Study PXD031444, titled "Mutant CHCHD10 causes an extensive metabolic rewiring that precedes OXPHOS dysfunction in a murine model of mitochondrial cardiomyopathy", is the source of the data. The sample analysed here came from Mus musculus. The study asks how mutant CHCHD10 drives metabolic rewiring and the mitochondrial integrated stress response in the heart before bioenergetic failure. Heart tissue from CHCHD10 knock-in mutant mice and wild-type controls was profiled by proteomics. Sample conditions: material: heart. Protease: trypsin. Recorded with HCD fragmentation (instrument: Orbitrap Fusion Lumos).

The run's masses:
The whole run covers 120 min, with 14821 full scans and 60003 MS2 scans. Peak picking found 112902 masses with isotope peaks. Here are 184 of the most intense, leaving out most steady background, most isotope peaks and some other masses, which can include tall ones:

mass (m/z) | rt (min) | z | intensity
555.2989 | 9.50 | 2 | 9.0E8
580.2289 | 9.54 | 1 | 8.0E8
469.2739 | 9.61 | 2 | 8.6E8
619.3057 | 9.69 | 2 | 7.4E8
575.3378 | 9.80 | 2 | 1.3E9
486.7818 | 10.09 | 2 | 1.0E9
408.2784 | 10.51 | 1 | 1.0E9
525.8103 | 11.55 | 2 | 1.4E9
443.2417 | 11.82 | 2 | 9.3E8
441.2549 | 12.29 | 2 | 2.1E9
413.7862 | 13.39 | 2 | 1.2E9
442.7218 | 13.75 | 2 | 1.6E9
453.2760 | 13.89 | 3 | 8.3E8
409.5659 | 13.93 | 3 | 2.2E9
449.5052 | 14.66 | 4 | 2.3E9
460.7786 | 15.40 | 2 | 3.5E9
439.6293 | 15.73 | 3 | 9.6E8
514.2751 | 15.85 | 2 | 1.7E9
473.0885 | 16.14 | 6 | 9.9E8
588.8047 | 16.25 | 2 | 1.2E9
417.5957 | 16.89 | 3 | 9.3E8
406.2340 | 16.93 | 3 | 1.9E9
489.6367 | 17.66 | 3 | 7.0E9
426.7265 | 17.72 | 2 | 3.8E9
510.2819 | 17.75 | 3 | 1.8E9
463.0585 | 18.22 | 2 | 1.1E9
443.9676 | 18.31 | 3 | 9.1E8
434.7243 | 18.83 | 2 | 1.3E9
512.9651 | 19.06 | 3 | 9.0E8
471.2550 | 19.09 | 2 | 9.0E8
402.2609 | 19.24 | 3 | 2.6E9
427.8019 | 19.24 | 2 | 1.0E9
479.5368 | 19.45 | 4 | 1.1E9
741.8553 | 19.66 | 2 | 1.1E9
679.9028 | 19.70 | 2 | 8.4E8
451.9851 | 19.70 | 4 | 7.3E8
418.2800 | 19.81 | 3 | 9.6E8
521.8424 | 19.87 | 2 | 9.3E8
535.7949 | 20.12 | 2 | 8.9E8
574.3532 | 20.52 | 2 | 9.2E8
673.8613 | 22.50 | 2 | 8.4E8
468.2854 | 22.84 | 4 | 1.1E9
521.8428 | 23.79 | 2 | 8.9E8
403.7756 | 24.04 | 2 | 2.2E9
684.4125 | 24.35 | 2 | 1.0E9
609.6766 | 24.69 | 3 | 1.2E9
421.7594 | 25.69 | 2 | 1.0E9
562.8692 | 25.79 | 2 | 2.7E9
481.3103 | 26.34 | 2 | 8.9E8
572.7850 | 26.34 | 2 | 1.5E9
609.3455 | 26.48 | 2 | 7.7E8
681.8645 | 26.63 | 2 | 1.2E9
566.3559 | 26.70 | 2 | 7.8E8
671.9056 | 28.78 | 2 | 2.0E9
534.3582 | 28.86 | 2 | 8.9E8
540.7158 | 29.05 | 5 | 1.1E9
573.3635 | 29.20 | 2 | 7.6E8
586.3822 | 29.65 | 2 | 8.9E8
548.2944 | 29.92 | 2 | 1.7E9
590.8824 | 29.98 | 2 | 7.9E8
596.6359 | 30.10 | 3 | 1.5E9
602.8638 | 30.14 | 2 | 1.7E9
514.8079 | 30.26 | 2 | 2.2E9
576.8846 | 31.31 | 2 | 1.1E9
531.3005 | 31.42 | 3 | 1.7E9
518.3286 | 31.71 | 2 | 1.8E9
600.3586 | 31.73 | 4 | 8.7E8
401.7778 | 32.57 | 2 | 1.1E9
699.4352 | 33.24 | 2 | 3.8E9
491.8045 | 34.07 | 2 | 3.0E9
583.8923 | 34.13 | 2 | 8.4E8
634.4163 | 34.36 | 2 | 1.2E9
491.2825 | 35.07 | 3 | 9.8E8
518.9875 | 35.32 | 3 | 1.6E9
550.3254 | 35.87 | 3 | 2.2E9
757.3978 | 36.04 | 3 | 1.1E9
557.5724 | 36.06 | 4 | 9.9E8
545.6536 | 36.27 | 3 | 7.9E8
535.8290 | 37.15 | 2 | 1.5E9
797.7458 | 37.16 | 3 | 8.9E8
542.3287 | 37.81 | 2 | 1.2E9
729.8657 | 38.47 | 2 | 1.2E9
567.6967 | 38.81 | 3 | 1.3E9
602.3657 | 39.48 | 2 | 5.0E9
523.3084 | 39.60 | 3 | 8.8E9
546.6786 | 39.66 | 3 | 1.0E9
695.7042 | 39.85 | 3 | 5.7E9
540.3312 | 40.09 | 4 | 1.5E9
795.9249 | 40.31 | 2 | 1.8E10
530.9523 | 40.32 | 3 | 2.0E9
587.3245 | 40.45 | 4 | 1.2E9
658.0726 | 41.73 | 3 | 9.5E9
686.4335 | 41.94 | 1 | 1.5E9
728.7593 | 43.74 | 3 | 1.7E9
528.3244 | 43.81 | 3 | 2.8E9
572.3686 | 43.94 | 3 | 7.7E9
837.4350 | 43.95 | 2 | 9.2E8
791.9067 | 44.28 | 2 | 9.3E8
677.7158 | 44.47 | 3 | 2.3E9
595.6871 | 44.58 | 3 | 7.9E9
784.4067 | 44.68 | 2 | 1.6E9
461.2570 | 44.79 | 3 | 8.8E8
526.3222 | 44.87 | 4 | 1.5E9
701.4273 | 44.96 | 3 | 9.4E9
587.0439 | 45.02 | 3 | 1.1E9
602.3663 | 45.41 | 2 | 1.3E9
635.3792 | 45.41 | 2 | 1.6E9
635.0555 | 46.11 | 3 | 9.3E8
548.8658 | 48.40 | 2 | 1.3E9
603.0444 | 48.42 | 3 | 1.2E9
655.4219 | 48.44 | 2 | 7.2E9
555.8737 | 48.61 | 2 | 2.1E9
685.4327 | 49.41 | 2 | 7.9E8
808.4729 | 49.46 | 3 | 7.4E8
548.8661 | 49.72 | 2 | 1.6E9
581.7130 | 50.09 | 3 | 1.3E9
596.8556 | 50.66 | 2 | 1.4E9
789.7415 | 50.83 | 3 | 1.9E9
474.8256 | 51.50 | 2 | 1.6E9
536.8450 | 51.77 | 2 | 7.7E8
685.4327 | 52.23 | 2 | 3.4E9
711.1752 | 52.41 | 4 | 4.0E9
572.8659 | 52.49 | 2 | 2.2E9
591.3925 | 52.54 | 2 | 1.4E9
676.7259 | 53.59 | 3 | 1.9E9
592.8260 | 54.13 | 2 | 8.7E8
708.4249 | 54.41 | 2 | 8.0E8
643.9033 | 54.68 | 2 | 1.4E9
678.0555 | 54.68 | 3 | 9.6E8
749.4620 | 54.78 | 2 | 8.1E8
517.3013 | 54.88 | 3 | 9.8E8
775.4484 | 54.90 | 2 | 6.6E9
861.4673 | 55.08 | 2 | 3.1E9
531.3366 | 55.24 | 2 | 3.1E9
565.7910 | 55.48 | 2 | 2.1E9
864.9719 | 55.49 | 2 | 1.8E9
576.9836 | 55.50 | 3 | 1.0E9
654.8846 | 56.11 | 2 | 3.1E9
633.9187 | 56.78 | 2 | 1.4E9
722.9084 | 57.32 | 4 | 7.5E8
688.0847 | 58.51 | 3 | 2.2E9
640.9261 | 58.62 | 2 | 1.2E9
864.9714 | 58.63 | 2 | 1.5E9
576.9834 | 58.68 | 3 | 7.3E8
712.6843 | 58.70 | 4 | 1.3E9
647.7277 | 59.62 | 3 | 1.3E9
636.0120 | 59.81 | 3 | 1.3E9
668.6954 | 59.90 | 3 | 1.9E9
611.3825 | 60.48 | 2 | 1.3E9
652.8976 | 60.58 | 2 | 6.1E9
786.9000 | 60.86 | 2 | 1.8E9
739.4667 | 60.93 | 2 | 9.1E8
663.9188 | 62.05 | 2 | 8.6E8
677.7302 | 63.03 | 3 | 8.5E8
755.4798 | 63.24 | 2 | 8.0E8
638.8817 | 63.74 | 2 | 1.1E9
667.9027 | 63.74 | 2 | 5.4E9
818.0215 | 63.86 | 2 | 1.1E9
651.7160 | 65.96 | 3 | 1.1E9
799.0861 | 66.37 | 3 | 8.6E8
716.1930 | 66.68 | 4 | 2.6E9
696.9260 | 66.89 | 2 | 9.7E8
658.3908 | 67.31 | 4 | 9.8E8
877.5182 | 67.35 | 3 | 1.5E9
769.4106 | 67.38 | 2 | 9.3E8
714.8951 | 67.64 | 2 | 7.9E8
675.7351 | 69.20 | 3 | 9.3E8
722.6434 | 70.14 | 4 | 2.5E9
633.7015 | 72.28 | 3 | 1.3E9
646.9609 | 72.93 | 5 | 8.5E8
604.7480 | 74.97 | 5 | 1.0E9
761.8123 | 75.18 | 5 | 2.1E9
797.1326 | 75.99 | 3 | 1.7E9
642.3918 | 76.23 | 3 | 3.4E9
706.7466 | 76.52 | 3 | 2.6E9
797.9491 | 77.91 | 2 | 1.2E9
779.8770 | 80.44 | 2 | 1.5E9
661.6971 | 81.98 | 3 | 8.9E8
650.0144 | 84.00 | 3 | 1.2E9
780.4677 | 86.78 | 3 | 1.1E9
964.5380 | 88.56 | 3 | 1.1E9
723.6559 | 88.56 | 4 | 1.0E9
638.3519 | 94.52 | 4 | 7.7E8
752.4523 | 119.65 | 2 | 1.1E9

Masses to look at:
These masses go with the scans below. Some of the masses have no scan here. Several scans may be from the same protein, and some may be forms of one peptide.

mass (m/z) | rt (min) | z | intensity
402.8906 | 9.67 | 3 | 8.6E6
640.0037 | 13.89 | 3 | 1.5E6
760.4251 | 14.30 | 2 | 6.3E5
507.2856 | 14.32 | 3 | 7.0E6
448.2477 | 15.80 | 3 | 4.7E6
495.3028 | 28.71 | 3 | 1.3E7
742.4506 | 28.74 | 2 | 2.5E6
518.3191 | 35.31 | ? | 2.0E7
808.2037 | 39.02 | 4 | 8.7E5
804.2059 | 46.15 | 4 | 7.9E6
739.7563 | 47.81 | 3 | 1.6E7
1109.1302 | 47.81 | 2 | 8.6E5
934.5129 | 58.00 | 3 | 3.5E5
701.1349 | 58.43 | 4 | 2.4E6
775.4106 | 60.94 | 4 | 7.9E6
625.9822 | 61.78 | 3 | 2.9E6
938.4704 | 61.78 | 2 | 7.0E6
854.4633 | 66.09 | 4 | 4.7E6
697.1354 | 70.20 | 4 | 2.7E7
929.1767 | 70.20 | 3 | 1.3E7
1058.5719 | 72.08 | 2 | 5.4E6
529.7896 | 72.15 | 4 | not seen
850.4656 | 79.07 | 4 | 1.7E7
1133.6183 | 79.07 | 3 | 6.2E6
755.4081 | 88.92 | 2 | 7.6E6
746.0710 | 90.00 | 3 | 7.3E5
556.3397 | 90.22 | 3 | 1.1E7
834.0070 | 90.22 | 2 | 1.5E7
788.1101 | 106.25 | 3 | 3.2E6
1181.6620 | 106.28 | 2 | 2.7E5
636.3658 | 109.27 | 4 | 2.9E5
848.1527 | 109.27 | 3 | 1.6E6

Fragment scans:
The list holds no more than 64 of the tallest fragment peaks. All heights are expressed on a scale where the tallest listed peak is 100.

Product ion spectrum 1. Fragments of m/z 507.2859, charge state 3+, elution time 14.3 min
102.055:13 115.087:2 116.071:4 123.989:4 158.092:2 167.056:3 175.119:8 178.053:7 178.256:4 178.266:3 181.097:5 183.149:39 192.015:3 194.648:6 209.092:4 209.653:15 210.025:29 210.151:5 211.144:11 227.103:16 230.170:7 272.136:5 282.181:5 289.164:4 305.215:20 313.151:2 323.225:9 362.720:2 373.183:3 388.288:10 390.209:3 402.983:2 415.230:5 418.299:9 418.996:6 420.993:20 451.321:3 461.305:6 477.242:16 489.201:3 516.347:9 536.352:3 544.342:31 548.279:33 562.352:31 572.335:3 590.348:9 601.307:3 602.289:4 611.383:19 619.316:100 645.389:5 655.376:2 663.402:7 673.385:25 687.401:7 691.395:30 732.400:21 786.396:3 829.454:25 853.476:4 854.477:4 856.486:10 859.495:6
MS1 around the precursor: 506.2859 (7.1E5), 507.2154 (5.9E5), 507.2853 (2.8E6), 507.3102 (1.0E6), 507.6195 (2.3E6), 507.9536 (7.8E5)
Explained peaks: 175.119 [y1 +R], 289.164 [y2 +N], 390.209 [y3 +T], 477.242 [y4 +S], 548.279 [y5 +A], 619.316 [y6 +A], 732.400 [y7 +I], 829.454 [y8 +P], 415.230 [y8(2+)], 562.352 [b2 +EK[TMTpro]], 691.395 [b3 +E], 158.092 [y1-NH3], 272.136 [y2-NH3], 373.183 [y3-NH3], 601.307 [y6-H2O], 602.289 [y6-NH3], 544.342 [b2-H2O], 673.385 [b3-H2O], 102.055 [a1], 663.402 [a3], 183.149 [internal-PI-CO], 209.092 [internal-EP-H2O], 211.144 [internal-PI], 227.103 [internal-EP], 282.181 [internal-PIA], 305.215 [intact tag]
Assignment: EK[TMTpro]EPIAASTNR 0.99

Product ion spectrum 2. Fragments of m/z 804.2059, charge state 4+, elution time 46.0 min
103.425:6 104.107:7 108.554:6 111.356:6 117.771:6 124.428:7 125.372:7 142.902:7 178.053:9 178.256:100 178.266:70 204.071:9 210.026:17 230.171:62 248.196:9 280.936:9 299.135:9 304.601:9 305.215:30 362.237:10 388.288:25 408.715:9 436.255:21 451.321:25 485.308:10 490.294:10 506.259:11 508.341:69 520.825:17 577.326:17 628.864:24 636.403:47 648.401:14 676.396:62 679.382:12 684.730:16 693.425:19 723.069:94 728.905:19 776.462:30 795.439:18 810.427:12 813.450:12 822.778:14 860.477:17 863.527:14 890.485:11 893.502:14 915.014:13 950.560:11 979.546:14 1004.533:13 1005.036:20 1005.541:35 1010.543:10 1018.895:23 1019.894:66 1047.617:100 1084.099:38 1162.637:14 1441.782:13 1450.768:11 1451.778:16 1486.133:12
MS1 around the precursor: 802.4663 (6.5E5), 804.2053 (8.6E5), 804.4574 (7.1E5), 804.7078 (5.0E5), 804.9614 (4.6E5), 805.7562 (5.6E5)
Explained peaks: 451.321 [y1 +K[TMTpro]], 508.341 [y2 +G], 636.403 [y3 +Q], 863.527 [y5 +NL], 950.560 [y6 +S], 1047.617 [y7 +P], 1162.637 [y8 +D], 915.014 [y11(2+) +AYK[TMTpro]], 979.546 [y12(2+) +E], 436.255 [b1 +[TMTpro]-M], 485.308 [b3(2+) +K[TMTpro]T], 520.825 [b4(2+) +A], 628.864 [b6(2+) +TD], 728.905 [b8(2+) +EA], 810.427 [b9(2+) +Y], 684.730 [b10(3+) +K[TMTpro]], 1084.099 [b11(2+) +D], 723.069 [b11(3+)], 299.135 [internal-PSN], 305.215 [intact tag]
Assignment: [TMTpro]-MK[TMTpro]TATDEAYK[TMTpro]DPSNLQGK[TMTpro] 0.99

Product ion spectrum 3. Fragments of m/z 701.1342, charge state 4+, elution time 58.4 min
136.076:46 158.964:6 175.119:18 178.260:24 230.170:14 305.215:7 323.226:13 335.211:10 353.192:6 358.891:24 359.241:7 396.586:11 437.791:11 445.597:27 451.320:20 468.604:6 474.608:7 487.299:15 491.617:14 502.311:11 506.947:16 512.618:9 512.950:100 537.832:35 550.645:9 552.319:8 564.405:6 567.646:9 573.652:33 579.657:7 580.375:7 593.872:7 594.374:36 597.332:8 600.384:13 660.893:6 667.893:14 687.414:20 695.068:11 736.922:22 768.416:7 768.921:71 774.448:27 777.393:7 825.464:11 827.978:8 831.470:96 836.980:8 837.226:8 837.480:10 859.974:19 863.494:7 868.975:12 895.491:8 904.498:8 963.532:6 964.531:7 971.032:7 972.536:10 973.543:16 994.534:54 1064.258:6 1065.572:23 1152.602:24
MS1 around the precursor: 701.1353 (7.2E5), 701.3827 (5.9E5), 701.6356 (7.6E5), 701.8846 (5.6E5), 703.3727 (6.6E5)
Explained peaks: 175.119 [y1 +R], 359.241 [y3 +AL], 487.299 [y4 +Q], 600.384 [y5 +I], 687.414 [y6 +S], 774.448 [y7 +S], 831.470 [y8 +G], 994.534 [y9 +Y], 1065.572 [y10 +A], 1152.602 [y11 +S], 437.791 [b2(2+) +[TMTpro]-K[TMTpro]H], 502.311 [b3(2+) +E], 335.211 [b3(3+)], 537.832 [b4(2+) +A], 358.891 [b4(3+)], 594.374 [b5(2+) +L], 396.586 [b5(3+)], 667.893 [b6(2+) +M[Oxidation]], 445.597 [b6(3+)], 474.608 [b7(3+) +S], 768.921 [b8(2+) +D], 512.950 [b8(3+)], 825.464 [b9(2+) +L], 550.645 [b9(3+)], 868.975 [b10(2+) +S], 579.657 [b10(3+)], 904.498 [b11(2+) +A], 859.974 [b10-H2O(2+)], 895.491 [b11-H2O(2+)], 136.076 [Y immonium], 305.215 [intact tag]
Assignment: [TMTpro]-K[TMTpro]HEALM[Oxidation]SDLSAYGSSIQALR 0.99

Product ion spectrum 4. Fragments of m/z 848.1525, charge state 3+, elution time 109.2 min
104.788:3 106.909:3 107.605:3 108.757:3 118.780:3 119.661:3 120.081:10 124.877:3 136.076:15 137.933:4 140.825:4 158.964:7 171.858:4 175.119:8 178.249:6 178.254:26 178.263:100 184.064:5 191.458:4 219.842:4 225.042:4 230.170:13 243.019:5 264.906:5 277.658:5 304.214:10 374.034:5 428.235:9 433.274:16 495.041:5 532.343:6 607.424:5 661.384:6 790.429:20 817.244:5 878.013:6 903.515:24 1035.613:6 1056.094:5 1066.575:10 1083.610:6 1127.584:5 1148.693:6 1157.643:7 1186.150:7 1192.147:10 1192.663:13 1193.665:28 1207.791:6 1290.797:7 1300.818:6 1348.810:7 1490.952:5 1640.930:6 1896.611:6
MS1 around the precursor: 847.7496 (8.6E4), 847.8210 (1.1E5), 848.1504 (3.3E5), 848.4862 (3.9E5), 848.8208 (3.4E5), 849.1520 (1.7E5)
Explained peaks: 175.119 [y1 +R], 607.424 [y2 +K[TMTpro]], 304.214 [y2(2+)], 1035.613 [y6], 1148.693 [y7 +L], 1348.810 [y9 +SL], 433.274 [b1 +[TMTpro]-Q], 532.343 [b2 +V], 661.384 [b3 +E], 790.429 [b4 +E], 903.515 [b5 +L], 1066.575 [b6 +Y], 136.076 [Y immonium]
Assignment: [TMTpro]-QVEELYQSLLELGEK[TMTpro]R 0.99

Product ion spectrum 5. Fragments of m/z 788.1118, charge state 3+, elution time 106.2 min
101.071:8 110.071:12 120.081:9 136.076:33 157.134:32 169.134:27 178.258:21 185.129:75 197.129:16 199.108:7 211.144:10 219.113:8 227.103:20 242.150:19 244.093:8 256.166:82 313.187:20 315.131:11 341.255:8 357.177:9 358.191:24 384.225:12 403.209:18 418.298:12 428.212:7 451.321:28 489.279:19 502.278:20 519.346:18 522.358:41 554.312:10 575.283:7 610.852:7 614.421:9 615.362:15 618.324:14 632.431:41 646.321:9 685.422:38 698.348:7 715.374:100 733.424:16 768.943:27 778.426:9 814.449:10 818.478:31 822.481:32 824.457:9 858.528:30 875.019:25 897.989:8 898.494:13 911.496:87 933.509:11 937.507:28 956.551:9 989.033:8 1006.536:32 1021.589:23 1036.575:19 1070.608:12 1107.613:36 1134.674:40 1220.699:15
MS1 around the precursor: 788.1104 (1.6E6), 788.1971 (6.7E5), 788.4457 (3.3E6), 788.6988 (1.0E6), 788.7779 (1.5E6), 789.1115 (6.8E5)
Explained peaks: 451.321 [y1 +K[TMTpro]], 522.358 [y2 +A], 685.422 [y3 +Y], 822.481 [y4 +H], 937.507 [y5 +D], 1036.575 [y6 +V], 1107.613 [y7 +A], 554.312 [y7(2+)], 1220.699 [y8 +I], 610.852 [y8(2+)], 824.457 [y12(2+)], 897.989 [y13(2+) +F], 933.509 [y14(2+) +A], 185.129 [b2 +IA], 256.166 [b3 +A], 989.033 [y15-NH3(2+)], 157.134 [a2], 313.187 [internal-ALQ], 315.131 [internal-ADQ], 357.177 [internal-DQL], 384.225 [internal-AALQ], 428.212 [internal-ADQL], 101.071 [Q immonium], 110.071 [H immonium], 120.081 [F immonium], 136.076 [Y immonium], 898.494 [y13(2+)+i]
Assignment: IAALQAFADQLIAVDHYAK[TMTpro] 0.99

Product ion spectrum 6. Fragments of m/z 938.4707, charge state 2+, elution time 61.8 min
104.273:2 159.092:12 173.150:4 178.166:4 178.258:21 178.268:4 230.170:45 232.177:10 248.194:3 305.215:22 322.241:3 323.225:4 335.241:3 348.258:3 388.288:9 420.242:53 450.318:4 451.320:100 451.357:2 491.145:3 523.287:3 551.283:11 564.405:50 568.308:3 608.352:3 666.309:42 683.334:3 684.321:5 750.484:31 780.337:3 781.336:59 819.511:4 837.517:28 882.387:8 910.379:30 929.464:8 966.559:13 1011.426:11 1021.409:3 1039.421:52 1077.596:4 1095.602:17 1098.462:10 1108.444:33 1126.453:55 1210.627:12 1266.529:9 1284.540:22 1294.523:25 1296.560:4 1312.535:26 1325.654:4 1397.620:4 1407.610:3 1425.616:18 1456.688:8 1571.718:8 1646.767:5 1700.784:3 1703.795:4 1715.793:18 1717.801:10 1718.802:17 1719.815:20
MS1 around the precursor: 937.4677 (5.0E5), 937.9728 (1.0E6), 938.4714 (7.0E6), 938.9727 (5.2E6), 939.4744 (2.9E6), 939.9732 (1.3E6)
Explained peaks: 451.320 [y1 +K[TMTpro]], 564.405 [y2 +I], 750.484 [y3 +W], 837.517 [y4 +S], 966.559 [y5 +E], 1095.602 [y6 +E], 1210.627 [y7 +D], 1325.654 [y8 +D], 1456.688 [y9 +M], 420.242 [b1 +[TMTpro]-D], 551.283 [b2 +M], 666.309 [b3 +D], 781.336 [b4 +D], 910.379 [b5 +E], 1039.421 [b6 +E], 1126.453 [b7 +S], 1312.535 [b8 +W], 1425.616 [b9 +I], 819.511 [y4-H2O], 1077.596 [y6-H2O], 1021.409 [b6-H2O], 1108.444 [b7-H2O], 1294.523 [b8-H2O], 1407.610 [b9-H2O], 523.287 [a2], 882.387 [a5], 1011.426 [a6], 1098.462 [a7], 1284.540 [a8], 1397.620 [a9], 929.464 [precursor-H2O(2+)], 491.145 [internal-MDDE], 159.092 [W immonium], 305.215 [intact tag]
Assignment: [TMTpro]-DMDDEESWIK[TMTpro] 0.99

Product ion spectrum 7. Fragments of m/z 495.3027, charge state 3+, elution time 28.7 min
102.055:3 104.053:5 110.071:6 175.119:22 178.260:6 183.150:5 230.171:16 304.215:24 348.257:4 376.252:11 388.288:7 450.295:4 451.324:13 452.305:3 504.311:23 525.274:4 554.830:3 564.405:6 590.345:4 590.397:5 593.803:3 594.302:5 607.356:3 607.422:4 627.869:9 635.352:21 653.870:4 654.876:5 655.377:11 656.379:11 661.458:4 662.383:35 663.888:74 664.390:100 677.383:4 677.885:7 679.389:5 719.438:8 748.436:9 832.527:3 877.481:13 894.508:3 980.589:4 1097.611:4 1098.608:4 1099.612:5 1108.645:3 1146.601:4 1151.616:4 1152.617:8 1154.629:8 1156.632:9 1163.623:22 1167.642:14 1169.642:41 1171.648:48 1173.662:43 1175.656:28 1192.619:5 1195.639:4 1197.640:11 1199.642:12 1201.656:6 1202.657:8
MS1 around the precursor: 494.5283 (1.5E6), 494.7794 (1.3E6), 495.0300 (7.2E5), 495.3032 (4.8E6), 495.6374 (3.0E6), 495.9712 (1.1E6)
Explained peaks: 175.119 [y1 +R], 607.422 [y2 +K[TMTpro]], 304.215 [y2(2+)], 980.589 [y5 +MIE], 1108.645 [y6 +Q], 554.830 [y6(2+)], 376.252 [b1 +[TMTpro]-A], 504.311 [b2 +Q], 635.352 [b3 +M], 748.436 [b4 +I], 877.481 [b5 +E], 590.397 [y2-NH3], 719.438 [y3-NH3], 832.527 [y4-NH3], 348.257 [a1], 607.356 [a3], 102.055 [E immonium], 104.053 [M immonium]
Assignment: [TMTpro]-AQMIEK[TMTpro]R 0.99

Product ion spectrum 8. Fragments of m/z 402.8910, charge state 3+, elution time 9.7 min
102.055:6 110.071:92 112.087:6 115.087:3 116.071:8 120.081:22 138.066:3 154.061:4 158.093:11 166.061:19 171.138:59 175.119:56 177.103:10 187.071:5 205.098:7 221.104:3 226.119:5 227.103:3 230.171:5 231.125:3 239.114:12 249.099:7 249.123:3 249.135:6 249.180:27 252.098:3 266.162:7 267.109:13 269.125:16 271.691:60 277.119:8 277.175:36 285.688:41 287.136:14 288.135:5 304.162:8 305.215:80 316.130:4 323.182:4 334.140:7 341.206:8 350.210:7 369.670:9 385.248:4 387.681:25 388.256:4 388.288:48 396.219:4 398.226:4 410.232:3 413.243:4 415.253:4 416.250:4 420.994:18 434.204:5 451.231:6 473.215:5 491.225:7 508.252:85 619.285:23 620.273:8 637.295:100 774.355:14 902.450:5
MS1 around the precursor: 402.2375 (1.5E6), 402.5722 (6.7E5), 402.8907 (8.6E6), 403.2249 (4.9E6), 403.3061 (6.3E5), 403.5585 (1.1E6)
Explained peaks: 175.119 [y1 +R], 304.162 [y2 +E], 451.231 [y3 +F], 226.119 [y3(2+)], 508.252 [y4 +G], 637.295 [y5 +E], 774.355 [y6 +H], 387.681 [y6(2+)], 285.688 [b2(2+) +[TMTpro]-KH], 350.210 [b3(2+) +E], 158.093 [y1-NH3], 287.136 [y2-NH3], 434.204 [y3-NH3], 491.225 [y4-NH3], 619.285 [y5-H2O], 620.273 [y5-NH3], 277.175 [b2-NH3(2+)], 341.206 [b3-H2O(2+)], 177.103 [internal-GF-CO], 187.071 [internal-EG], 205.098 [internal-GF], 239.114 [internal-HE-CO], 249.099 [internal-HE-H2O], 249.123 [internal-FE-CO], 267.109 [internal-HE], 277.119 [internal-FE], 316.130 [internal-EGF-H2O], 334.140 [internal-EGF], 102.055 [E immonium], 110.071 [H immonium], 112.087 [R-NH3 immonium], 120.081 [F immonium], 305.215 [intact tag]
Assignment: [TMTpro]-KHEGFER 0.75; else K[TMTpro]HEGFER 0.20

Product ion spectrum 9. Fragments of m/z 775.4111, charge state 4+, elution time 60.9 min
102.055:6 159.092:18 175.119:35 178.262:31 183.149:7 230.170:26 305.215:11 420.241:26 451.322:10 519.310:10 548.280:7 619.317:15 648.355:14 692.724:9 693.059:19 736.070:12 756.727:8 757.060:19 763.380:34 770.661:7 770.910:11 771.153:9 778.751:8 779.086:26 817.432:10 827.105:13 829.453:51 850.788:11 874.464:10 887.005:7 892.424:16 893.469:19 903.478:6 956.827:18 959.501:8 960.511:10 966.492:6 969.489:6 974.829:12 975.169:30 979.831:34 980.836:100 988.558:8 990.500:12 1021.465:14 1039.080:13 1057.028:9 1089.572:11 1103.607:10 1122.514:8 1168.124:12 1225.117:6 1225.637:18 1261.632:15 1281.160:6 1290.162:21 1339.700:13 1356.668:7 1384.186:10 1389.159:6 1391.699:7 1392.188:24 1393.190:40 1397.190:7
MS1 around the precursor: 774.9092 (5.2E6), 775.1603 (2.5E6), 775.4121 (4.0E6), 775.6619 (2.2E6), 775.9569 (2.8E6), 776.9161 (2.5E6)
Explained peaks: 175.119 [y1 +R], 548.280 [y5], 619.317 [y6 +A], 829.453 [y8 +PI], 692.724 [y15(3+)], 778.751 [y17(3+) +EE], 420.241 [b1 +[TMTpro]-D], 519.310 [b2 +V], 648.355 [b3 +E], 763.380 [b4 +D], 892.424 [b5 +E], 1021.465 [b6 +E], 1122.514 [b7 +T], 756.727 [b13(3+)], 102.055 [E immonium], 159.092 [W immonium], 305.215 [intact tag], 693.059 [y15(3+)+i], 757.060 [b13(3+)+i], 779.086 [y17(3+)+i]
Assignment: [TMTpro]-DVEDEETWIREK[TMTpro]EPIAASTNR via the M+2 peak 0.99

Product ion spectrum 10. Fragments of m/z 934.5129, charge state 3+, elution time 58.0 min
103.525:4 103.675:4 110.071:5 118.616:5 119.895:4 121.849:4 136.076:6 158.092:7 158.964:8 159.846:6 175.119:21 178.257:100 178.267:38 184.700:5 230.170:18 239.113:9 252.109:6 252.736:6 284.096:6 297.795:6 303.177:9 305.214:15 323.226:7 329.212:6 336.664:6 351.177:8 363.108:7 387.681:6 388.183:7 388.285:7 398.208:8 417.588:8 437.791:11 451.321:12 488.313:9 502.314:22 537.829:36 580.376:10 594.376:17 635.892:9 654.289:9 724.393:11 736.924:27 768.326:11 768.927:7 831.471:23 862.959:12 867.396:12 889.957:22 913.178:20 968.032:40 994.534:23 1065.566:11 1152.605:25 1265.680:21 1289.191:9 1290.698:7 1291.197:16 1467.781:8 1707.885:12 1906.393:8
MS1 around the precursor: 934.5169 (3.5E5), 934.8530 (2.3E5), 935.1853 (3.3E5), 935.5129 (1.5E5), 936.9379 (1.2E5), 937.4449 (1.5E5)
The same neutral mass as scan 3, in a different charge state and at about the same time. Shared peaks include scan 3's b4(2+), b5(2+), b8(2+), y1, y8, y9, y10 and y11.
Explained peaks: 175.119 [y1 +R], 831.471 [y8], 994.534 [y9 +Y], 1065.566 [y10 +A], 1152.605 [y11 +S], 1265.680 [y12 +L], 437.791 [b2(2+) +[TMTpro]-K[TMTpro]H], 502.314 [b3(2+) +E], 537.829 [b4(2+) +A], 594.376 [b5(2+) +L], 768.927 [b8(2+) +M[Oxidation]SD], 158.092 [y1-NH3], 913.178 [precursor-CH4SO(3+)], 110.071 [H immonium], 136.076 [Y immonium], 305.214 [intact tag]
Assignment: [TMTpro]-K[TMTpro]HEALM[Oxidation]SDLSAYGSSIQALR 0.99

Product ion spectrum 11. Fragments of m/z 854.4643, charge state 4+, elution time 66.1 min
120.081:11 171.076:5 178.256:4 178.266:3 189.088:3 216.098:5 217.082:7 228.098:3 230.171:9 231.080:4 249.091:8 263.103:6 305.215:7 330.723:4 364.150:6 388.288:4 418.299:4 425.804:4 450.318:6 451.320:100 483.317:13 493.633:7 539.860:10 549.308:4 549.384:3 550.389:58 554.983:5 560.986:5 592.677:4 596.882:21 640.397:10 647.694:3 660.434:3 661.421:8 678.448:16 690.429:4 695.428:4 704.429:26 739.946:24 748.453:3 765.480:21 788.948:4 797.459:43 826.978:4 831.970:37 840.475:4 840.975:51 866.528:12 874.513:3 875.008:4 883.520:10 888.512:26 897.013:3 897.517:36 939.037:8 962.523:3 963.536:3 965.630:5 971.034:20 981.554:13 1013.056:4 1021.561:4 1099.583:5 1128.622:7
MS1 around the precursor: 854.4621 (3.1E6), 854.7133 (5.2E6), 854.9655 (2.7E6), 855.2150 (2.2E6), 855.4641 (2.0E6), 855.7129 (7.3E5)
Explained peaks: 451.320 [y1 +K[TMTpro]], 550.389 [y2 +V], 678.448 [y3 +Q], 765.480 [y4 +S], 866.528 [y5 +T], 981.554 [y6 +D], 1128.622 [y7 +F], 418.299 [b1 +[TMTpro]-L], 425.804 [b2(2+) +K[TMTpro]], 965.630 [b3 +D], 483.317 [b3(2+)], 539.860 [b4(2+) +L], 596.882 [b5(2+) +N], 640.397 [b6(2+) +S], 704.429 [b7(2+) +Q], 739.946 [b8(2+) +A], 797.459 [b9(2+) +D], 840.975 [b10(2+) +S], 897.517 [b11(2+) +L], 971.034 [b12(2+) +M[Oxidation]], 1021.561 [b13(2+) +T], 660.434 [y3-H2O], 661.421 [y3-NH3], 748.453 [y4-NH3], 963.536 [y6-H2O], 695.428 [b7-H2O(2+)], 788.948 [b9-NH3(2+)], 831.970 [b10-H2O(2+)], 888.512 [b11-H2O(2+)], 962.523 [b12-NH3(2+)], 1099.583 [b15-H2O(2+)], 171.076 [internal-TS-H2O], 189.088 [internal-TS], 216.098 [internal-SQ], 217.082 [internal-DT], 231.080 [internal-M[Oxidation]T-H2O], 249.091 [internal-M[Oxidation]T], 263.103 [internal-FD], 364.150 [internal-FDT], 120.081 [F immonium], 305.215 [intact tag]
Assignment: [TMTpro]-LK[TMTpro]DLNSQADSLM[Oxidation]TSSAFDTSQVK[TMTpro] 0.99

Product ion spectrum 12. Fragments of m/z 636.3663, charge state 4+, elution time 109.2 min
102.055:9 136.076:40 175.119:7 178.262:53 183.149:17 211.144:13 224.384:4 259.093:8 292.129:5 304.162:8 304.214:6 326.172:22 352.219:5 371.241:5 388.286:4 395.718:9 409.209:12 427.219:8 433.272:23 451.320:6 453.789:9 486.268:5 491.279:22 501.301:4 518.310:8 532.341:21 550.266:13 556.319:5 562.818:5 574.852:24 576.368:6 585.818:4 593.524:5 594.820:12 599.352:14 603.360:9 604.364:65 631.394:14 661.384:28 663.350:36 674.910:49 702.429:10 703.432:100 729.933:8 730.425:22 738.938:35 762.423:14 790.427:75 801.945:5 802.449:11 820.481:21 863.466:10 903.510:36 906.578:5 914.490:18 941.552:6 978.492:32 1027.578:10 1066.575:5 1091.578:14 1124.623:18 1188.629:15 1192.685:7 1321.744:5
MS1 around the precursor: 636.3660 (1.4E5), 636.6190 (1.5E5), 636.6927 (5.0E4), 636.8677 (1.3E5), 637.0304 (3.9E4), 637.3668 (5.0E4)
The same neutral mass as scan 4, in a different charge state and at about the same time. Shared peaks include that scan's b1, b2, b3, b4, b5, b6, y1 and y2(2+).
Explained peaks: 175.119 [y1 +R], 304.214 [y2(2+) +K[TMTpro]], 906.578 [y5 +LGE], 453.789 [y5(2+)], 518.310 [y6(2+) +E], 574.852 [y7(2+) +L], 631.394 [y8(2+) +L], 674.910 [y9(2+) +S], 738.938 [y10(2+) +Q], 433.272 [b1 +[TMTpro]-Q], 532.341 [b2 +V], 661.384 [b3 +E], 790.427 [b4 +E], 903.510 [b5 +L], 1066.575 [b6 +Y], 729.933 [y10-H2O(2+)], 730.425 [y10-NH3(2+)], 102.055 [E immonium], 136.076 [Y immonium]
Assignment: [TMTpro]-QVEELYQSLLELGEK[TMTpro]R 0.99

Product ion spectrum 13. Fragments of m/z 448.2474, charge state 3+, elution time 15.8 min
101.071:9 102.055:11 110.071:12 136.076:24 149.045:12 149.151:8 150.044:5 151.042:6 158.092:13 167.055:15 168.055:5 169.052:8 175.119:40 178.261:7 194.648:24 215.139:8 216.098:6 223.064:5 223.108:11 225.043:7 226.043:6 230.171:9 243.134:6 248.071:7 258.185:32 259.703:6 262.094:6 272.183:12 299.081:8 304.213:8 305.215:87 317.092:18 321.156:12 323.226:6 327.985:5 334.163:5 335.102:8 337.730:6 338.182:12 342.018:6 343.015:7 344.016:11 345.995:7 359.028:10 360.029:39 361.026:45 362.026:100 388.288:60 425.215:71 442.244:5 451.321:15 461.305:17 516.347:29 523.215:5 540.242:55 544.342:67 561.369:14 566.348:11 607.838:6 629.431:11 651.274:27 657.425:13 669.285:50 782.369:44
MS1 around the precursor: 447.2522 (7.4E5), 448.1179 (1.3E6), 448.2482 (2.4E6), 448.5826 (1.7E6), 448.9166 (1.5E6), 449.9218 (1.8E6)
Explained peaks: 175.119 [y1 +R], 338.182 [y2 +Y], 425.215 [y3 +S], 540.242 [y4 +D], 669.285 [y5 +E], 782.369 [y6 +L], 607.838 [y7(2+) +K[TMTpro]], 561.369 [b2 +QK[TMTpro]], 337.730 [b3(2+) +L], 158.092 [y1-NH3], 321.156 [y2-NH3], 523.215 [y4-NH3], 651.274 [y5-H2O], 544.342 [b2-NH3], 272.183 [b2-H2O(2+)], 657.425 [b3-NH3], 101.071 [a1], 442.244 [precursor-H2O(3+)], 102.055 [E immonium], 136.076 [Y immonium], 305.215 [intact tag]
Assignment: QK[TMTpro]LEDSYR 0.99

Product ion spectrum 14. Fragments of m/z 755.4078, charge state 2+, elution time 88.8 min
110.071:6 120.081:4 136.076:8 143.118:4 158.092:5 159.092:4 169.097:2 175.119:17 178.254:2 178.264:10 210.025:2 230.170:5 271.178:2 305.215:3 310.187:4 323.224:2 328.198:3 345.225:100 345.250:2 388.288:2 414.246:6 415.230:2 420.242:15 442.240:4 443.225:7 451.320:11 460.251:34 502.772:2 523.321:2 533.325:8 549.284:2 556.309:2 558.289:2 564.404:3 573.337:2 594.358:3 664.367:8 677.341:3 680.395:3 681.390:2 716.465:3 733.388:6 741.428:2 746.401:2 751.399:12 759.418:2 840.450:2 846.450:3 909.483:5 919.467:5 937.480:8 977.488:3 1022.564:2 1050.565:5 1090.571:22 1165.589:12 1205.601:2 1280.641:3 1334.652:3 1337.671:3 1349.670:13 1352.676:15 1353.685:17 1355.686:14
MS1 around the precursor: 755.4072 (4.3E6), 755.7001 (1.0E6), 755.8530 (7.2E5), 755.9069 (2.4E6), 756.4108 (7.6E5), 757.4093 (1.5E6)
Explained peaks: 175.119 [y1 +R], 345.225 [y3 +GI], 460.251 [y4 +N[Deamidated]], 573.337 [y5 +I], 759.418 [y6 +W], 846.450 [y7 +S], 977.488 [y8 +M], 1090.571 [y9 +L], 420.242 [b1 +[TMTpro]-D], 533.325 [b2 +L], 664.367 [b3 +M], 751.399 [b4 +S], 937.480 [b5 +W], 1050.565 [b6 +I], 1165.589 [b7 +N[Deamidated]], 158.092 [y1-NH3], 271.178 [y2-NH3], 328.198 [y3-NH3], 442.240 [y4-H2O], 443.225 [y4-NH3], 556.309 [y5-NH3], 733.388 [b4-H2O], 919.467 [b5-H2O], 909.483 [a5], 1022.564 [a6], 746.401 [precursor-H2O(2+)], 159.092 [W immonium], 305.215 [intact tag]
Assignment: [TMTpro]-DLMSWIN[Deamidated]GIR 0.99

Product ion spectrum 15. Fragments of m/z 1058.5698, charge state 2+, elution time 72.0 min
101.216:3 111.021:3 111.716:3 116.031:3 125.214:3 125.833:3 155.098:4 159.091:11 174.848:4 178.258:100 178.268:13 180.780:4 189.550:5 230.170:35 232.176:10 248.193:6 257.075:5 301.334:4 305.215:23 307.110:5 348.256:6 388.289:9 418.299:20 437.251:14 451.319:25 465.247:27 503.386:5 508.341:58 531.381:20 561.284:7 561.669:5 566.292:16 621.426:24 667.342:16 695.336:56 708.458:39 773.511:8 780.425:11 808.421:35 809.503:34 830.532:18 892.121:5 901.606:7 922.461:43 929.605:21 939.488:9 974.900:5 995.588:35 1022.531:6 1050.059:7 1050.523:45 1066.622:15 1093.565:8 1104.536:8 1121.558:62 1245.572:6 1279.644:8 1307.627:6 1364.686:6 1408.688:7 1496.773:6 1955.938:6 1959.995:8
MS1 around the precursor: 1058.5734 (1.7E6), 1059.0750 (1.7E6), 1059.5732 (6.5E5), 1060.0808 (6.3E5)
Explained peaks: 451.319 [y1 +K[TMTpro]], 508.341 [y2 +G], 621.426 [y3 +L], 708.458 [y4 +S], 809.503 [y5 +T], 995.588 [y6 +W], 1066.622 [y7 +A], 465.247 [b1 +[TMTpro]-C[Carbamidomethyl]], 566.292 [b2 +T], 695.336 [b3 +E], 808.421 [b4 +L], 922.461 [b5 +N], 1050.523 [b6 +Q], 1121.558 [b7 +A], 1307.627 [b8 +W], 1408.688 [b9 +T], 1104.536 [b7-NH3], 437.251 [a1], 667.342 [a3], 780.425 [a4], 1022.531 [a6], 1093.565 [a7], 1279.644 [a8], 1050.059 [precursor-NH3(2+)], 159.091 [W immonium], 305.215 [intact tag]
Assignment: [TMTpro]-C[Carbamidomethyl]TELNQAWTSLGK[TMTpro] 0.99

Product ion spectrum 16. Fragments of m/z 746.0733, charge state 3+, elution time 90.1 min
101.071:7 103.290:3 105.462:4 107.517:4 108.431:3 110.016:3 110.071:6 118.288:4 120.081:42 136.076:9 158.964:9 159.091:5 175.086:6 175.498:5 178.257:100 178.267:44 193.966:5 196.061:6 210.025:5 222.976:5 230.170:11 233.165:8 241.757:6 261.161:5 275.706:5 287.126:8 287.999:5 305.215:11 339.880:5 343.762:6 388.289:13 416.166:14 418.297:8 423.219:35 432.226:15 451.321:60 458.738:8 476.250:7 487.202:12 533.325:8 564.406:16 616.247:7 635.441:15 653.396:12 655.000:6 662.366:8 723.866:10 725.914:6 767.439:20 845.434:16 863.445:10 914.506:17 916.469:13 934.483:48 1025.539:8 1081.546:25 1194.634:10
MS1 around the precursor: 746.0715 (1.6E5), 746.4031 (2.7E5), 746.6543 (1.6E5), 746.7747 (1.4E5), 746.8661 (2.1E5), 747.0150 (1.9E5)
Explained peaks: 451.321 [y1 +K[TMTpro]], 653.396 [y2 +W[Oxidation]], 767.439 [y3 +N], 914.506 [y4 +F], 418.297 [b1 +[TMTpro]-L], 533.325 [b2 +D], 662.366 [b3 +E], 863.445 [b5 +NS], 934.483 [b6 +A], 1081.546 [b7 +F], 1194.634 [b8 +L], 1025.539 [y5-NH3], 845.434 [b5-H2O], 916.469 [b6-H2O], 233.165 [internal-FL-CO], 261.161 [internal-FL], 101.071 [Q immonium], 120.081 [F immonium], 159.091 [W immonium], 305.215 [intact tag]
Assignment: [TMTpro]-LDENSAFLQFNW[Oxidation]K[TMTpro] 0.90

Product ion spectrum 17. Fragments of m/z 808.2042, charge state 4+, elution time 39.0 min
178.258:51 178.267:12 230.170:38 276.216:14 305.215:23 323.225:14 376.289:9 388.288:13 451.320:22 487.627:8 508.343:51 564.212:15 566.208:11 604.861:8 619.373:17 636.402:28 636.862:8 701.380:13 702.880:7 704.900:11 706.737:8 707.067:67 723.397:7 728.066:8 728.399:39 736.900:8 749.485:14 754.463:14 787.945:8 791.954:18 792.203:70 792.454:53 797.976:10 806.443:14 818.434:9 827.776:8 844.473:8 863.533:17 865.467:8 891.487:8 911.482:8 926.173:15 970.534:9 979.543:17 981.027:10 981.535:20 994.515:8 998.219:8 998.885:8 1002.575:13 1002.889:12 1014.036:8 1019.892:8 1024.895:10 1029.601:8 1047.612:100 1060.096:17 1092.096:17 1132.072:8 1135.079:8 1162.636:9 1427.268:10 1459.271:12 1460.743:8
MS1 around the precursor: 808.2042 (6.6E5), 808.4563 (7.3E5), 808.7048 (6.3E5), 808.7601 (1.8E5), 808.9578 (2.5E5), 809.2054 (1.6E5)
Relative to scan 2, this peptide measures about 15.99 Da heavier. The peaks in common include scan 2's y1, y2, y3, y5, y7, y8 and y12(2+). Shifted by that mass, divided by the ion's charge: scan 2's b6(2+) to 636.862, b8(2+) to 736.900, b9(2+) to 818.434, b11(2+) to 1092.096, b11(3+) to 728.399.
Explained peaks: 451.320 [y1 +K[TMTpro]], 508.343 [y2 +G], 636.402 [y3 +Q], 749.485 [y4 +L], 863.533 [y5 +N], 1047.612 [y7 +PS], 1162.636 [y8 +D], 797.976 [y9(2+) +K[TMTpro]], 979.543 [y12(2+) +EAY], 636.862 [b6(2+)], 701.380 [b7(2+) +E], 736.900 [b8(2+) +A], 818.434 [b9(2+) +Y], 1092.096 [b11(2+) +K[TMTpro]D], 728.399 [b11(3+)], 827.776 [b14(3+) +PSN], 865.467 [b15(3+) +L], 619.373 [y3-NH3], 1029.601 [y7-H2O], 970.534 [y12-H2O(2+)], 792.203 [precursor-CH4SO(4+)], 305.215 [intact tag], 792.454 [precursor-CH4SO(4+)+i]
Assignment: [TMTpro]-M[Oxidation]K[TMTpro]TATDEAYK[TMTpro]DPSNLQGK[TMTpro] 0.99

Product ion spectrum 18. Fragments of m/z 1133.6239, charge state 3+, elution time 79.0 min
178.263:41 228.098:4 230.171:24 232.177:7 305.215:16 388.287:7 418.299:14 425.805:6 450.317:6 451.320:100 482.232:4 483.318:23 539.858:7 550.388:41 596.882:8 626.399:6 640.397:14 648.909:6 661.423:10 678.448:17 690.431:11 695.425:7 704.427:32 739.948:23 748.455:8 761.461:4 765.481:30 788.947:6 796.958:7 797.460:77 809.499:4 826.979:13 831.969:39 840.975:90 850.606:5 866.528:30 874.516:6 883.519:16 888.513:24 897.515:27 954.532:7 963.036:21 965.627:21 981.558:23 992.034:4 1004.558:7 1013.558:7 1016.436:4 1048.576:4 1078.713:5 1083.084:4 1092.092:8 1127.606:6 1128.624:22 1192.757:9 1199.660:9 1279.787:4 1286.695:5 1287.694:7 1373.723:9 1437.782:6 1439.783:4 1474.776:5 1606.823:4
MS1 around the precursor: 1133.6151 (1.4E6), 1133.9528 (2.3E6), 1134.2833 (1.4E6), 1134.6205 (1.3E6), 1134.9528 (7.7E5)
Against scan 11, the neutral mass is about 15.98 Da lighter. Recurring here: scan 11's b11(2+), y1, y2, y3, y4, y5, y6 and y7. Shifted by that mass, divided by the ion's charge: scan 11's b12(2+) to 963.036, b13(2+) to 1013.558.
Explained peaks: 451.320 [y1 +K[TMTpro]], 550.388 [y2 +V], 678.448 [y3 +Q], 765.481 [y4 +S], 866.528 [y5 +T], 981.558 [y6 +D], 1128.624 [y7 +F], 1199.660 [y8 +A], 1286.695 [y9 +S], 1373.723 [y10 +S], 1474.776 [y11 +T], 418.299 [b1 +[TMTpro]-L], 850.606 [b2 +K[TMTpro]], 425.805 [b2(2+)], 965.627 [b3 +D], 483.318 [b3(2+)], 1078.713 [b4 +L], 539.858 [b4(2+)], 1192.757 [b5 +N], 596.882 [b5(2+)], 1279.787 [b6 +S], 640.397 [b6(2+)], 704.427 [b7(2+) +Q], 739.948 [b8(2+) +A], 797.460 [b9(2+) +D], 840.975 [b10(2+) +S], 897.515 [b11(2+) +L], 963.036 [b12(2+) +M], 1013.558 [b13(2+) +T], 661.423 [y3-NH3], 748.455 [y4-NH3], 695.425 [b7-H2O(2+)], 788.947 [b9-NH3(2+)], 831.969 [b10-H2O(2+)], 888.513 [b11-H2O(2+)], 954.532 [b12-NH3(2+)], 1004.558 [b13-H2O(2+)], 1127.606 [precursor-H2O(3+)], 305.215 [intact tag], 1287.694 [y9+i]
Assignment: [TMTpro]-LK[TMTpro]DLNSQADSLMTSSAFDTSQVK[TMTpro] 0.90

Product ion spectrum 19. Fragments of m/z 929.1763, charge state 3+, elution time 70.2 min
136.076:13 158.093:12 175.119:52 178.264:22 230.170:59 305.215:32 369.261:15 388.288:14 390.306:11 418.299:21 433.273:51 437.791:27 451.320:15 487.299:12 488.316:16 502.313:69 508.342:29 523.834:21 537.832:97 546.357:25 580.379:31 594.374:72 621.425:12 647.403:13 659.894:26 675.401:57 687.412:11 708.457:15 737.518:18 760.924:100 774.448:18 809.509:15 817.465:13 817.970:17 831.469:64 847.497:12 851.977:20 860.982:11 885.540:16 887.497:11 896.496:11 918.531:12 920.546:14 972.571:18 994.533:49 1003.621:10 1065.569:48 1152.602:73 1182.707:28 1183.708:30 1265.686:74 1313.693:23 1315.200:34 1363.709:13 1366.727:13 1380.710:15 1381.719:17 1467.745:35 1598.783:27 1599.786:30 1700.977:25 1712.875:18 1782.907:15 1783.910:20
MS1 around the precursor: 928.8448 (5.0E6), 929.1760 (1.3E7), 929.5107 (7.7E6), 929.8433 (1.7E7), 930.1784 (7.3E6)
Compared with scan 3, the neutral mass is about 16.00 Da lighter. Shared peaks include scan 3's y1, y4, y6, y7, y8, y9, y10 and y11. Shifted by that mass, divided by the ion's charge: scan 3's b6(2+) to 659.894, b8(2+) to 760.924, b9(2+) to 817.465, b10(2+) to 860.982, b11(2+) to 896.496.
Explained peaks: 175.119 [y1 +R], 487.299 [y4 +QAL], 687.412 [y6 +SI], 774.448 [y7 +S], 831.469 [y8 +G], 994.533 [y9 +Y], 1065.569 [y10 +A], 1152.602 [y11 +S], 1265.686 [y12 +L], 1380.710 [y13 +D], 1467.745 [y14 +S], 1598.783 [y15 +M], 1782.907 [y17 +AL], 737.518 [b1 +[TMTpro]-K[TMTpro]], 369.261 [b1(2+)], 437.791 [b2(2+) +H], 1003.621 [b3 +E], 502.313 [b3(2+)], 537.832 [b4(2+) +A], 594.374 [b5(2+) +L], 659.894 [b6(2+) +M], 760.924 [b8(2+) +SD], 817.465 [b9(2+) +L], 860.982 [b10(2+) +S], 896.496 [b11(2+) +A], 158.093 [y1-NH3], 851.977 [b10-H2O(2+)], 887.497 [b11-H2O(2+)], 136.076 [Y immonium], 305.215 [intact tag], 817.970 [b9(2+)+i], 1381.719 [y13+i], 1599.786 [y15+i], 1783.910 [y17+i]
Assignment: [TMTpro]-K[TMTpro]HEALMSDLSAYGSSIQALR 0.99

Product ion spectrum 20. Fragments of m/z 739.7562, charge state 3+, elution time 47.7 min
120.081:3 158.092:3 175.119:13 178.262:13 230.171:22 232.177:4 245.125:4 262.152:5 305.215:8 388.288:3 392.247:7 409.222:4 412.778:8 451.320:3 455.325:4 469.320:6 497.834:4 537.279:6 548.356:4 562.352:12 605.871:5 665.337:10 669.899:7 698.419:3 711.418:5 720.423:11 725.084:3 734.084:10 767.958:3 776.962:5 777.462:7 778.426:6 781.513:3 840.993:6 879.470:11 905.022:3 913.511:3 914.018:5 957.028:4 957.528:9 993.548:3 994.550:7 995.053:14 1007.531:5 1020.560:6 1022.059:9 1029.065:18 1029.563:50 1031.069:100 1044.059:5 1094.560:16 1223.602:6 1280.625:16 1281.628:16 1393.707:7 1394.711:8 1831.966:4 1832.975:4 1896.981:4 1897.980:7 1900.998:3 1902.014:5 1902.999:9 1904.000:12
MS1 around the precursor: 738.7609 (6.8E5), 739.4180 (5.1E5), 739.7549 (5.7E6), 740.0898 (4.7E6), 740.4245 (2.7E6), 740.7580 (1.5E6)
Explained peaks: 175.119 [y1 +R], 262.152 [y2 +S], 409.222 [y3 +F], 537.279 [y4 +Q], 665.337 [y5 +Q], 778.426 [y6 +L], 879.470 [y7 +T], 1007.531 [y8 +Q], 1094.560 [y9 +S], 1223.602 [y10 +E], 1280.625 [y11 +G], 1393.707 [y12 +L], 913.511 [y13(2+) +K[TMTpro]], 392.247 [b1 +[TMTpro]-S], 412.778 [b2(2+) +K[TMTpro]], 469.320 [b3(2+) +L], 497.834 [b4(2+) +G], 562.352 [b5(2+) +E], 605.871 [b6(2+) +S], 669.899 [b7(2+) +Q], 720.423 [b8(2+) +T], 776.962 [b9(2+) +L], 840.993 [b10(2+) +Q], 905.022 [b11(2+) +Q], 158.092 [y1-NH3], 245.125 [y2-NH3], 711.418 [b8-H2O(2+)], 767.958 [b9-H2O(2+)], 734.084 [precursor-NH3(3+)], 120.081 [F immonium], 305.215 [intact tag], 777.462 [b9(2+)+i], 914.018 [y13(2+)+i], 1281.628 [y11+i], 1394.711 [y12+i]
Assignment: [TMTpro]-SK[TMTpro]LGESQTLQQFSR 0.99

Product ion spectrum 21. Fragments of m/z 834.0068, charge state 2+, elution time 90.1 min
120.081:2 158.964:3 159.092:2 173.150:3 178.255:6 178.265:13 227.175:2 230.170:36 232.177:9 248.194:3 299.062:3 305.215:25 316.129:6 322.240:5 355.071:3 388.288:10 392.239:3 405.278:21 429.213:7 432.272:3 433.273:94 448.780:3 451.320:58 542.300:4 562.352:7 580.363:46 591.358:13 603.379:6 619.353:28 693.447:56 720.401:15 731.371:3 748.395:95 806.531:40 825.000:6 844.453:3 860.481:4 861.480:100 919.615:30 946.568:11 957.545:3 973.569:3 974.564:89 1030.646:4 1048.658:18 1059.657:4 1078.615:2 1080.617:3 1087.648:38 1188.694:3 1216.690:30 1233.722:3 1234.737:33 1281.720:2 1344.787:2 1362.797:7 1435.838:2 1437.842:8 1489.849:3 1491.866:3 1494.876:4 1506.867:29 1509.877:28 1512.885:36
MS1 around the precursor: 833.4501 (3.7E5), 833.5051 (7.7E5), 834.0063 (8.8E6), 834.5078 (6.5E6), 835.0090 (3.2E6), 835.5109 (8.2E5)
Explained peaks: 451.320 [y1 +K[TMTpro]], 580.363 [y2 +E], 693.447 [y3 +L], 806.531 [y4 +L], 919.615 [y5 +L], 1048.658 [y6 +E], 1234.737 [y7 +W], 433.273 [b1 +[TMTpro]-Q], 619.353 [b2 +W], 748.395 [b3 +E], 861.480 [b4 +L], 974.564 [b5 +L], 1087.648 [b6 +L], 1216.690 [b7 +E], 562.352 [y2-H2O], 1030.646 [y6-H2O], 731.371 [b3-NH3], 844.453 [b4-NH3], 957.545 [b5-NH3], 405.278 [a1], 591.358 [a2], 720.401 [a3], 946.568 [a5], 1059.657 [a6], 1188.694 [a7], 825.000 [precursor-H2O(2+)], 227.175 [internal-LL], 316.129 [internal-WE], 429.213 [internal-WEL], 542.300 [internal-WELL], 159.092 [W immonium], 305.215 [intact tag]
Assignment: [TMTpro]-QWELLLEK[TMTpro] 0.99

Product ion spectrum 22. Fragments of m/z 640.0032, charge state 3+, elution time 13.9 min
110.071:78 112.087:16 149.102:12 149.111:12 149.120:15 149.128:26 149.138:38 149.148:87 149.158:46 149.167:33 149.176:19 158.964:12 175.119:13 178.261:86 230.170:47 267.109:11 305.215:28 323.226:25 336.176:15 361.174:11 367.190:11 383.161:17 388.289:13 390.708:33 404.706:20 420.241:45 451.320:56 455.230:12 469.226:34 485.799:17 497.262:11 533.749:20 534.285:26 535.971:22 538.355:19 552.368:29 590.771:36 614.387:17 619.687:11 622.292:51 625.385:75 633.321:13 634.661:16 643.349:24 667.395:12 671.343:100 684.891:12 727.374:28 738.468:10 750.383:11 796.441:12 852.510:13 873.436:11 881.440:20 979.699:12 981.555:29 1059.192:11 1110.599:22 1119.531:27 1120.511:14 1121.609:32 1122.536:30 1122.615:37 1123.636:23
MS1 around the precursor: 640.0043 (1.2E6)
Explained peaks: 451.320 [y1 +K[TMTpro]], 538.355 [y2 +S], 625.385 [y3 +S], 738.468 [y4 +I], 852.510 [y5 +N], 981.555 [y6 +E], 1110.599 [y7 +E], 420.241 [b1 +[TMTpro]-N[Deamidated]], 534.285 [b2 +N], 671.343 [b3 +H], 336.176 [b3(2+)], 404.706 [b4(2+) +H], 469.226 [b5(2+) +E], 533.749 [b6(2+) +E], 590.771 [b7(2+) +N], 643.349 [a3], 110.071 [H immonium], 305.215 [intact tag]
Assignment: [TMTpro]-N[Deamidated]NHHEENISSK[TMTpro] 0.95

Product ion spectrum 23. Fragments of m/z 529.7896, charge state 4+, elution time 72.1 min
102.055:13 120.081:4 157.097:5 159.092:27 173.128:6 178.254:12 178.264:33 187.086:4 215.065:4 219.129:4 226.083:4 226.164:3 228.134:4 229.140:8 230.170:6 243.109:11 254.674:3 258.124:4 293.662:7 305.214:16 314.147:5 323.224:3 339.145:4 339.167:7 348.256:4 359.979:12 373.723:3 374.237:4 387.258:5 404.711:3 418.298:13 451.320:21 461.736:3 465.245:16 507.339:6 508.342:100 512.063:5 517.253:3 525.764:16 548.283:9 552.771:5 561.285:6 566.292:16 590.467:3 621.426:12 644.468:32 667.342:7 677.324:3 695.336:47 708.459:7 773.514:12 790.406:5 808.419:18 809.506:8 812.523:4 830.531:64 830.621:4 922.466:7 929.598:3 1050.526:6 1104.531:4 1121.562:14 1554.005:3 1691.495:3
Same neutral mass as scan 15, at another charge and at about the same time. Shared peaks include that scan's b5, b6, b7, y1, y2, y3, y4 and y5.
Explained peaks: 451.320 [y1 +K[TMTpro]], 226.164 [y1(2+)], 508.342 [y2 +G], 254.674 [y2(2+)], 621.426 [y3 +L], 708.459 [y4 +S], 809.506 [y5 +T], 465.245 [b1 +[TMTpro]-C[Carbamidomethyl]], 566.292 [b2 +T], 695.336 [b3 +E], 808.419 [b4 +L], 922.466 [b5 +N], 1050.526 [b6 +Q], 1121.562 [b7 +A], 548.283 [b2-H2O], 677.324 [b3-H2O], 790.406 [b4-H2O], 1104.531 [b7-NH3], 667.342 [a3], 228.134 [internal-LN], 243.109 [internal-NQ], 258.124 [internal-AW], 314.147 [internal-NQA], 102.055 [E immonium], 159.092 [W immonium], 305.214 [intact tag]
Assignment: [TMTpro]-C[Carbamidomethyl]TELNQAWTSLGK[TMTpro] 0.99

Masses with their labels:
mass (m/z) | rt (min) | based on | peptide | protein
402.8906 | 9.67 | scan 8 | [TMTpro]-KHEGFER (site uncertain) | Sptan1
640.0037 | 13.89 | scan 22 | [TMTpro]-N[Deamidated]NHHEENISSK[TMTpro] | Sptan1
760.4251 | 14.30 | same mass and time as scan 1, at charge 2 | EK[TMTpro]EPIAASTNR | Sptan1
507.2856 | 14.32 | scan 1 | EK[TMTpro]EPIAASTNR | Sptan1
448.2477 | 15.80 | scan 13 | QK[TMTpro]LEDSYR | Sptan1
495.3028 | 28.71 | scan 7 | [TMTpro]-AQMIEK[TMTpro]R | Sptan1
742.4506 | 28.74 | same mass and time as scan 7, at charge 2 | [TMTpro]-AQMIEK[TMTpro]R | Sptan1
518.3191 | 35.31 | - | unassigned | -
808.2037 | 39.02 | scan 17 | [TMTpro]-M[Oxidation]K[TMTpro]TATDEAYK[TMTpro]DPSNLQGK[TMTpro] | Sptan1
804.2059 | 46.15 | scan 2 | [TMTpro]-MK[TMTpro]TATDEAYK[TMTpro]DPSNLQGK[TMTpro] | Sptan1
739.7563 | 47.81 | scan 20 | [TMTpro]-SK[TMTpro]LGESQTLQQFSR | Sptan1
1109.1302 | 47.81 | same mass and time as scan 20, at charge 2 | [TMTpro]-SK[TMTpro]LGESQTLQQFSR | Sptan1
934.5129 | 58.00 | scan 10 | [TMTpro]-K[TMTpro]HEALM[Oxidation]SDLSAYGSSIQALR | Sptan1
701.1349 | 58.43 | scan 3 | [TMTpro]-K[TMTpro]HEALM[Oxidation]SDLSAYGSSIQALR | Sptan1
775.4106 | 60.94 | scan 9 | [TMTpro]-DVEDEETWIREK[TMTpro]EPIAASTNR via the M+2 peak | Sptan1
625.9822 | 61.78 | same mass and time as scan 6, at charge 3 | [TMTpro]-DMDDEESWIK[TMTpro] | Sptan1
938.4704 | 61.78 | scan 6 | [TMTpro]-DMDDEESWIK[TMTpro] | Sptan1
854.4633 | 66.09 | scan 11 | [TMTpro]-LK[TMTpro]DLNSQADSLM[Oxidation]TSSAFDTSQVK[TMTpro] | Sptan1
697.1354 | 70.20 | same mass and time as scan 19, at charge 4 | [TMTpro]-K[TMTpro]HEALMSDLSAYGSSIQALR | Sptan1
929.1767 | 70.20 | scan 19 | [TMTpro]-K[TMTpro]HEALMSDLSAYGSSIQALR | Sptan1
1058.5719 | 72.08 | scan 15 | [TMTpro]-C[Carbamidomethyl]TELNQAWTSLGK[TMTpro] | Sptan1
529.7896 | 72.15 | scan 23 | [TMTpro]-C[Carbamidomethyl]TELNQAWTSLGK[TMTpro] | Sptan1
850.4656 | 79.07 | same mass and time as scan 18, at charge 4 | [TMTpro]-LK[TMTpro]DLNSQADSLMTSSAFDTSQVK[TMTpro] | Sptan1
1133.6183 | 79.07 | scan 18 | [TMTpro]-LK[TMTpro]DLNSQADSLMTSSAFDTSQVK[TMTpro] | Sptan1
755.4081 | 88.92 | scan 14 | [TMTpro]-DLMSWIN[Deamidated]GIR | Sptan1
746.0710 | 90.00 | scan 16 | [TMTpro]-LDENSAFLQFNW[Oxidation]K[TMTpro] | Sptan1
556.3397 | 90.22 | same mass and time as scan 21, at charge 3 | [TMTpro]-QWELLLEK[TMTpro] | Sptan1
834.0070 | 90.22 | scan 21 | [TMTpro]-QWELLLEK[TMTpro] | Sptan1
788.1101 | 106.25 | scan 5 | IAALQAFADQLIAVDHYAK[TMTpro] | Sptan1
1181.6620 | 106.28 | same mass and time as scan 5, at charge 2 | IAALQAFADQLIAVDHYAK[TMTpro] | Sptan1
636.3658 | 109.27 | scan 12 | [TMTpro]-QVEELYQSLLELGEK[TMTpro]R | Sptan1
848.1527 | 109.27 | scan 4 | [TMTpro]-QVEELYQSLLELGEK[TMTpro]R | Sptan1

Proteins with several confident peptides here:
- Scans 1, 2, 3, 4, 5, 6, 7, 8, 9, 10, 11, 12, 13, 14, 15, 16, 17, 18, 19, 20, 21, 22 and 23: 17 peptides of Spectrin alpha chain, non-erythrocytic 1 (Sptan1, P16546). These scans cover residues 38-45, 130-137, 593-610, 792-812, 931-950, 1068-1083, 1274-1280, 1314-1326, 1350-1359, 1501-1519, 1538-1558, 1714-1736, 1772-1781, 1940-1950 and 1972-1984 of its 2472 residues.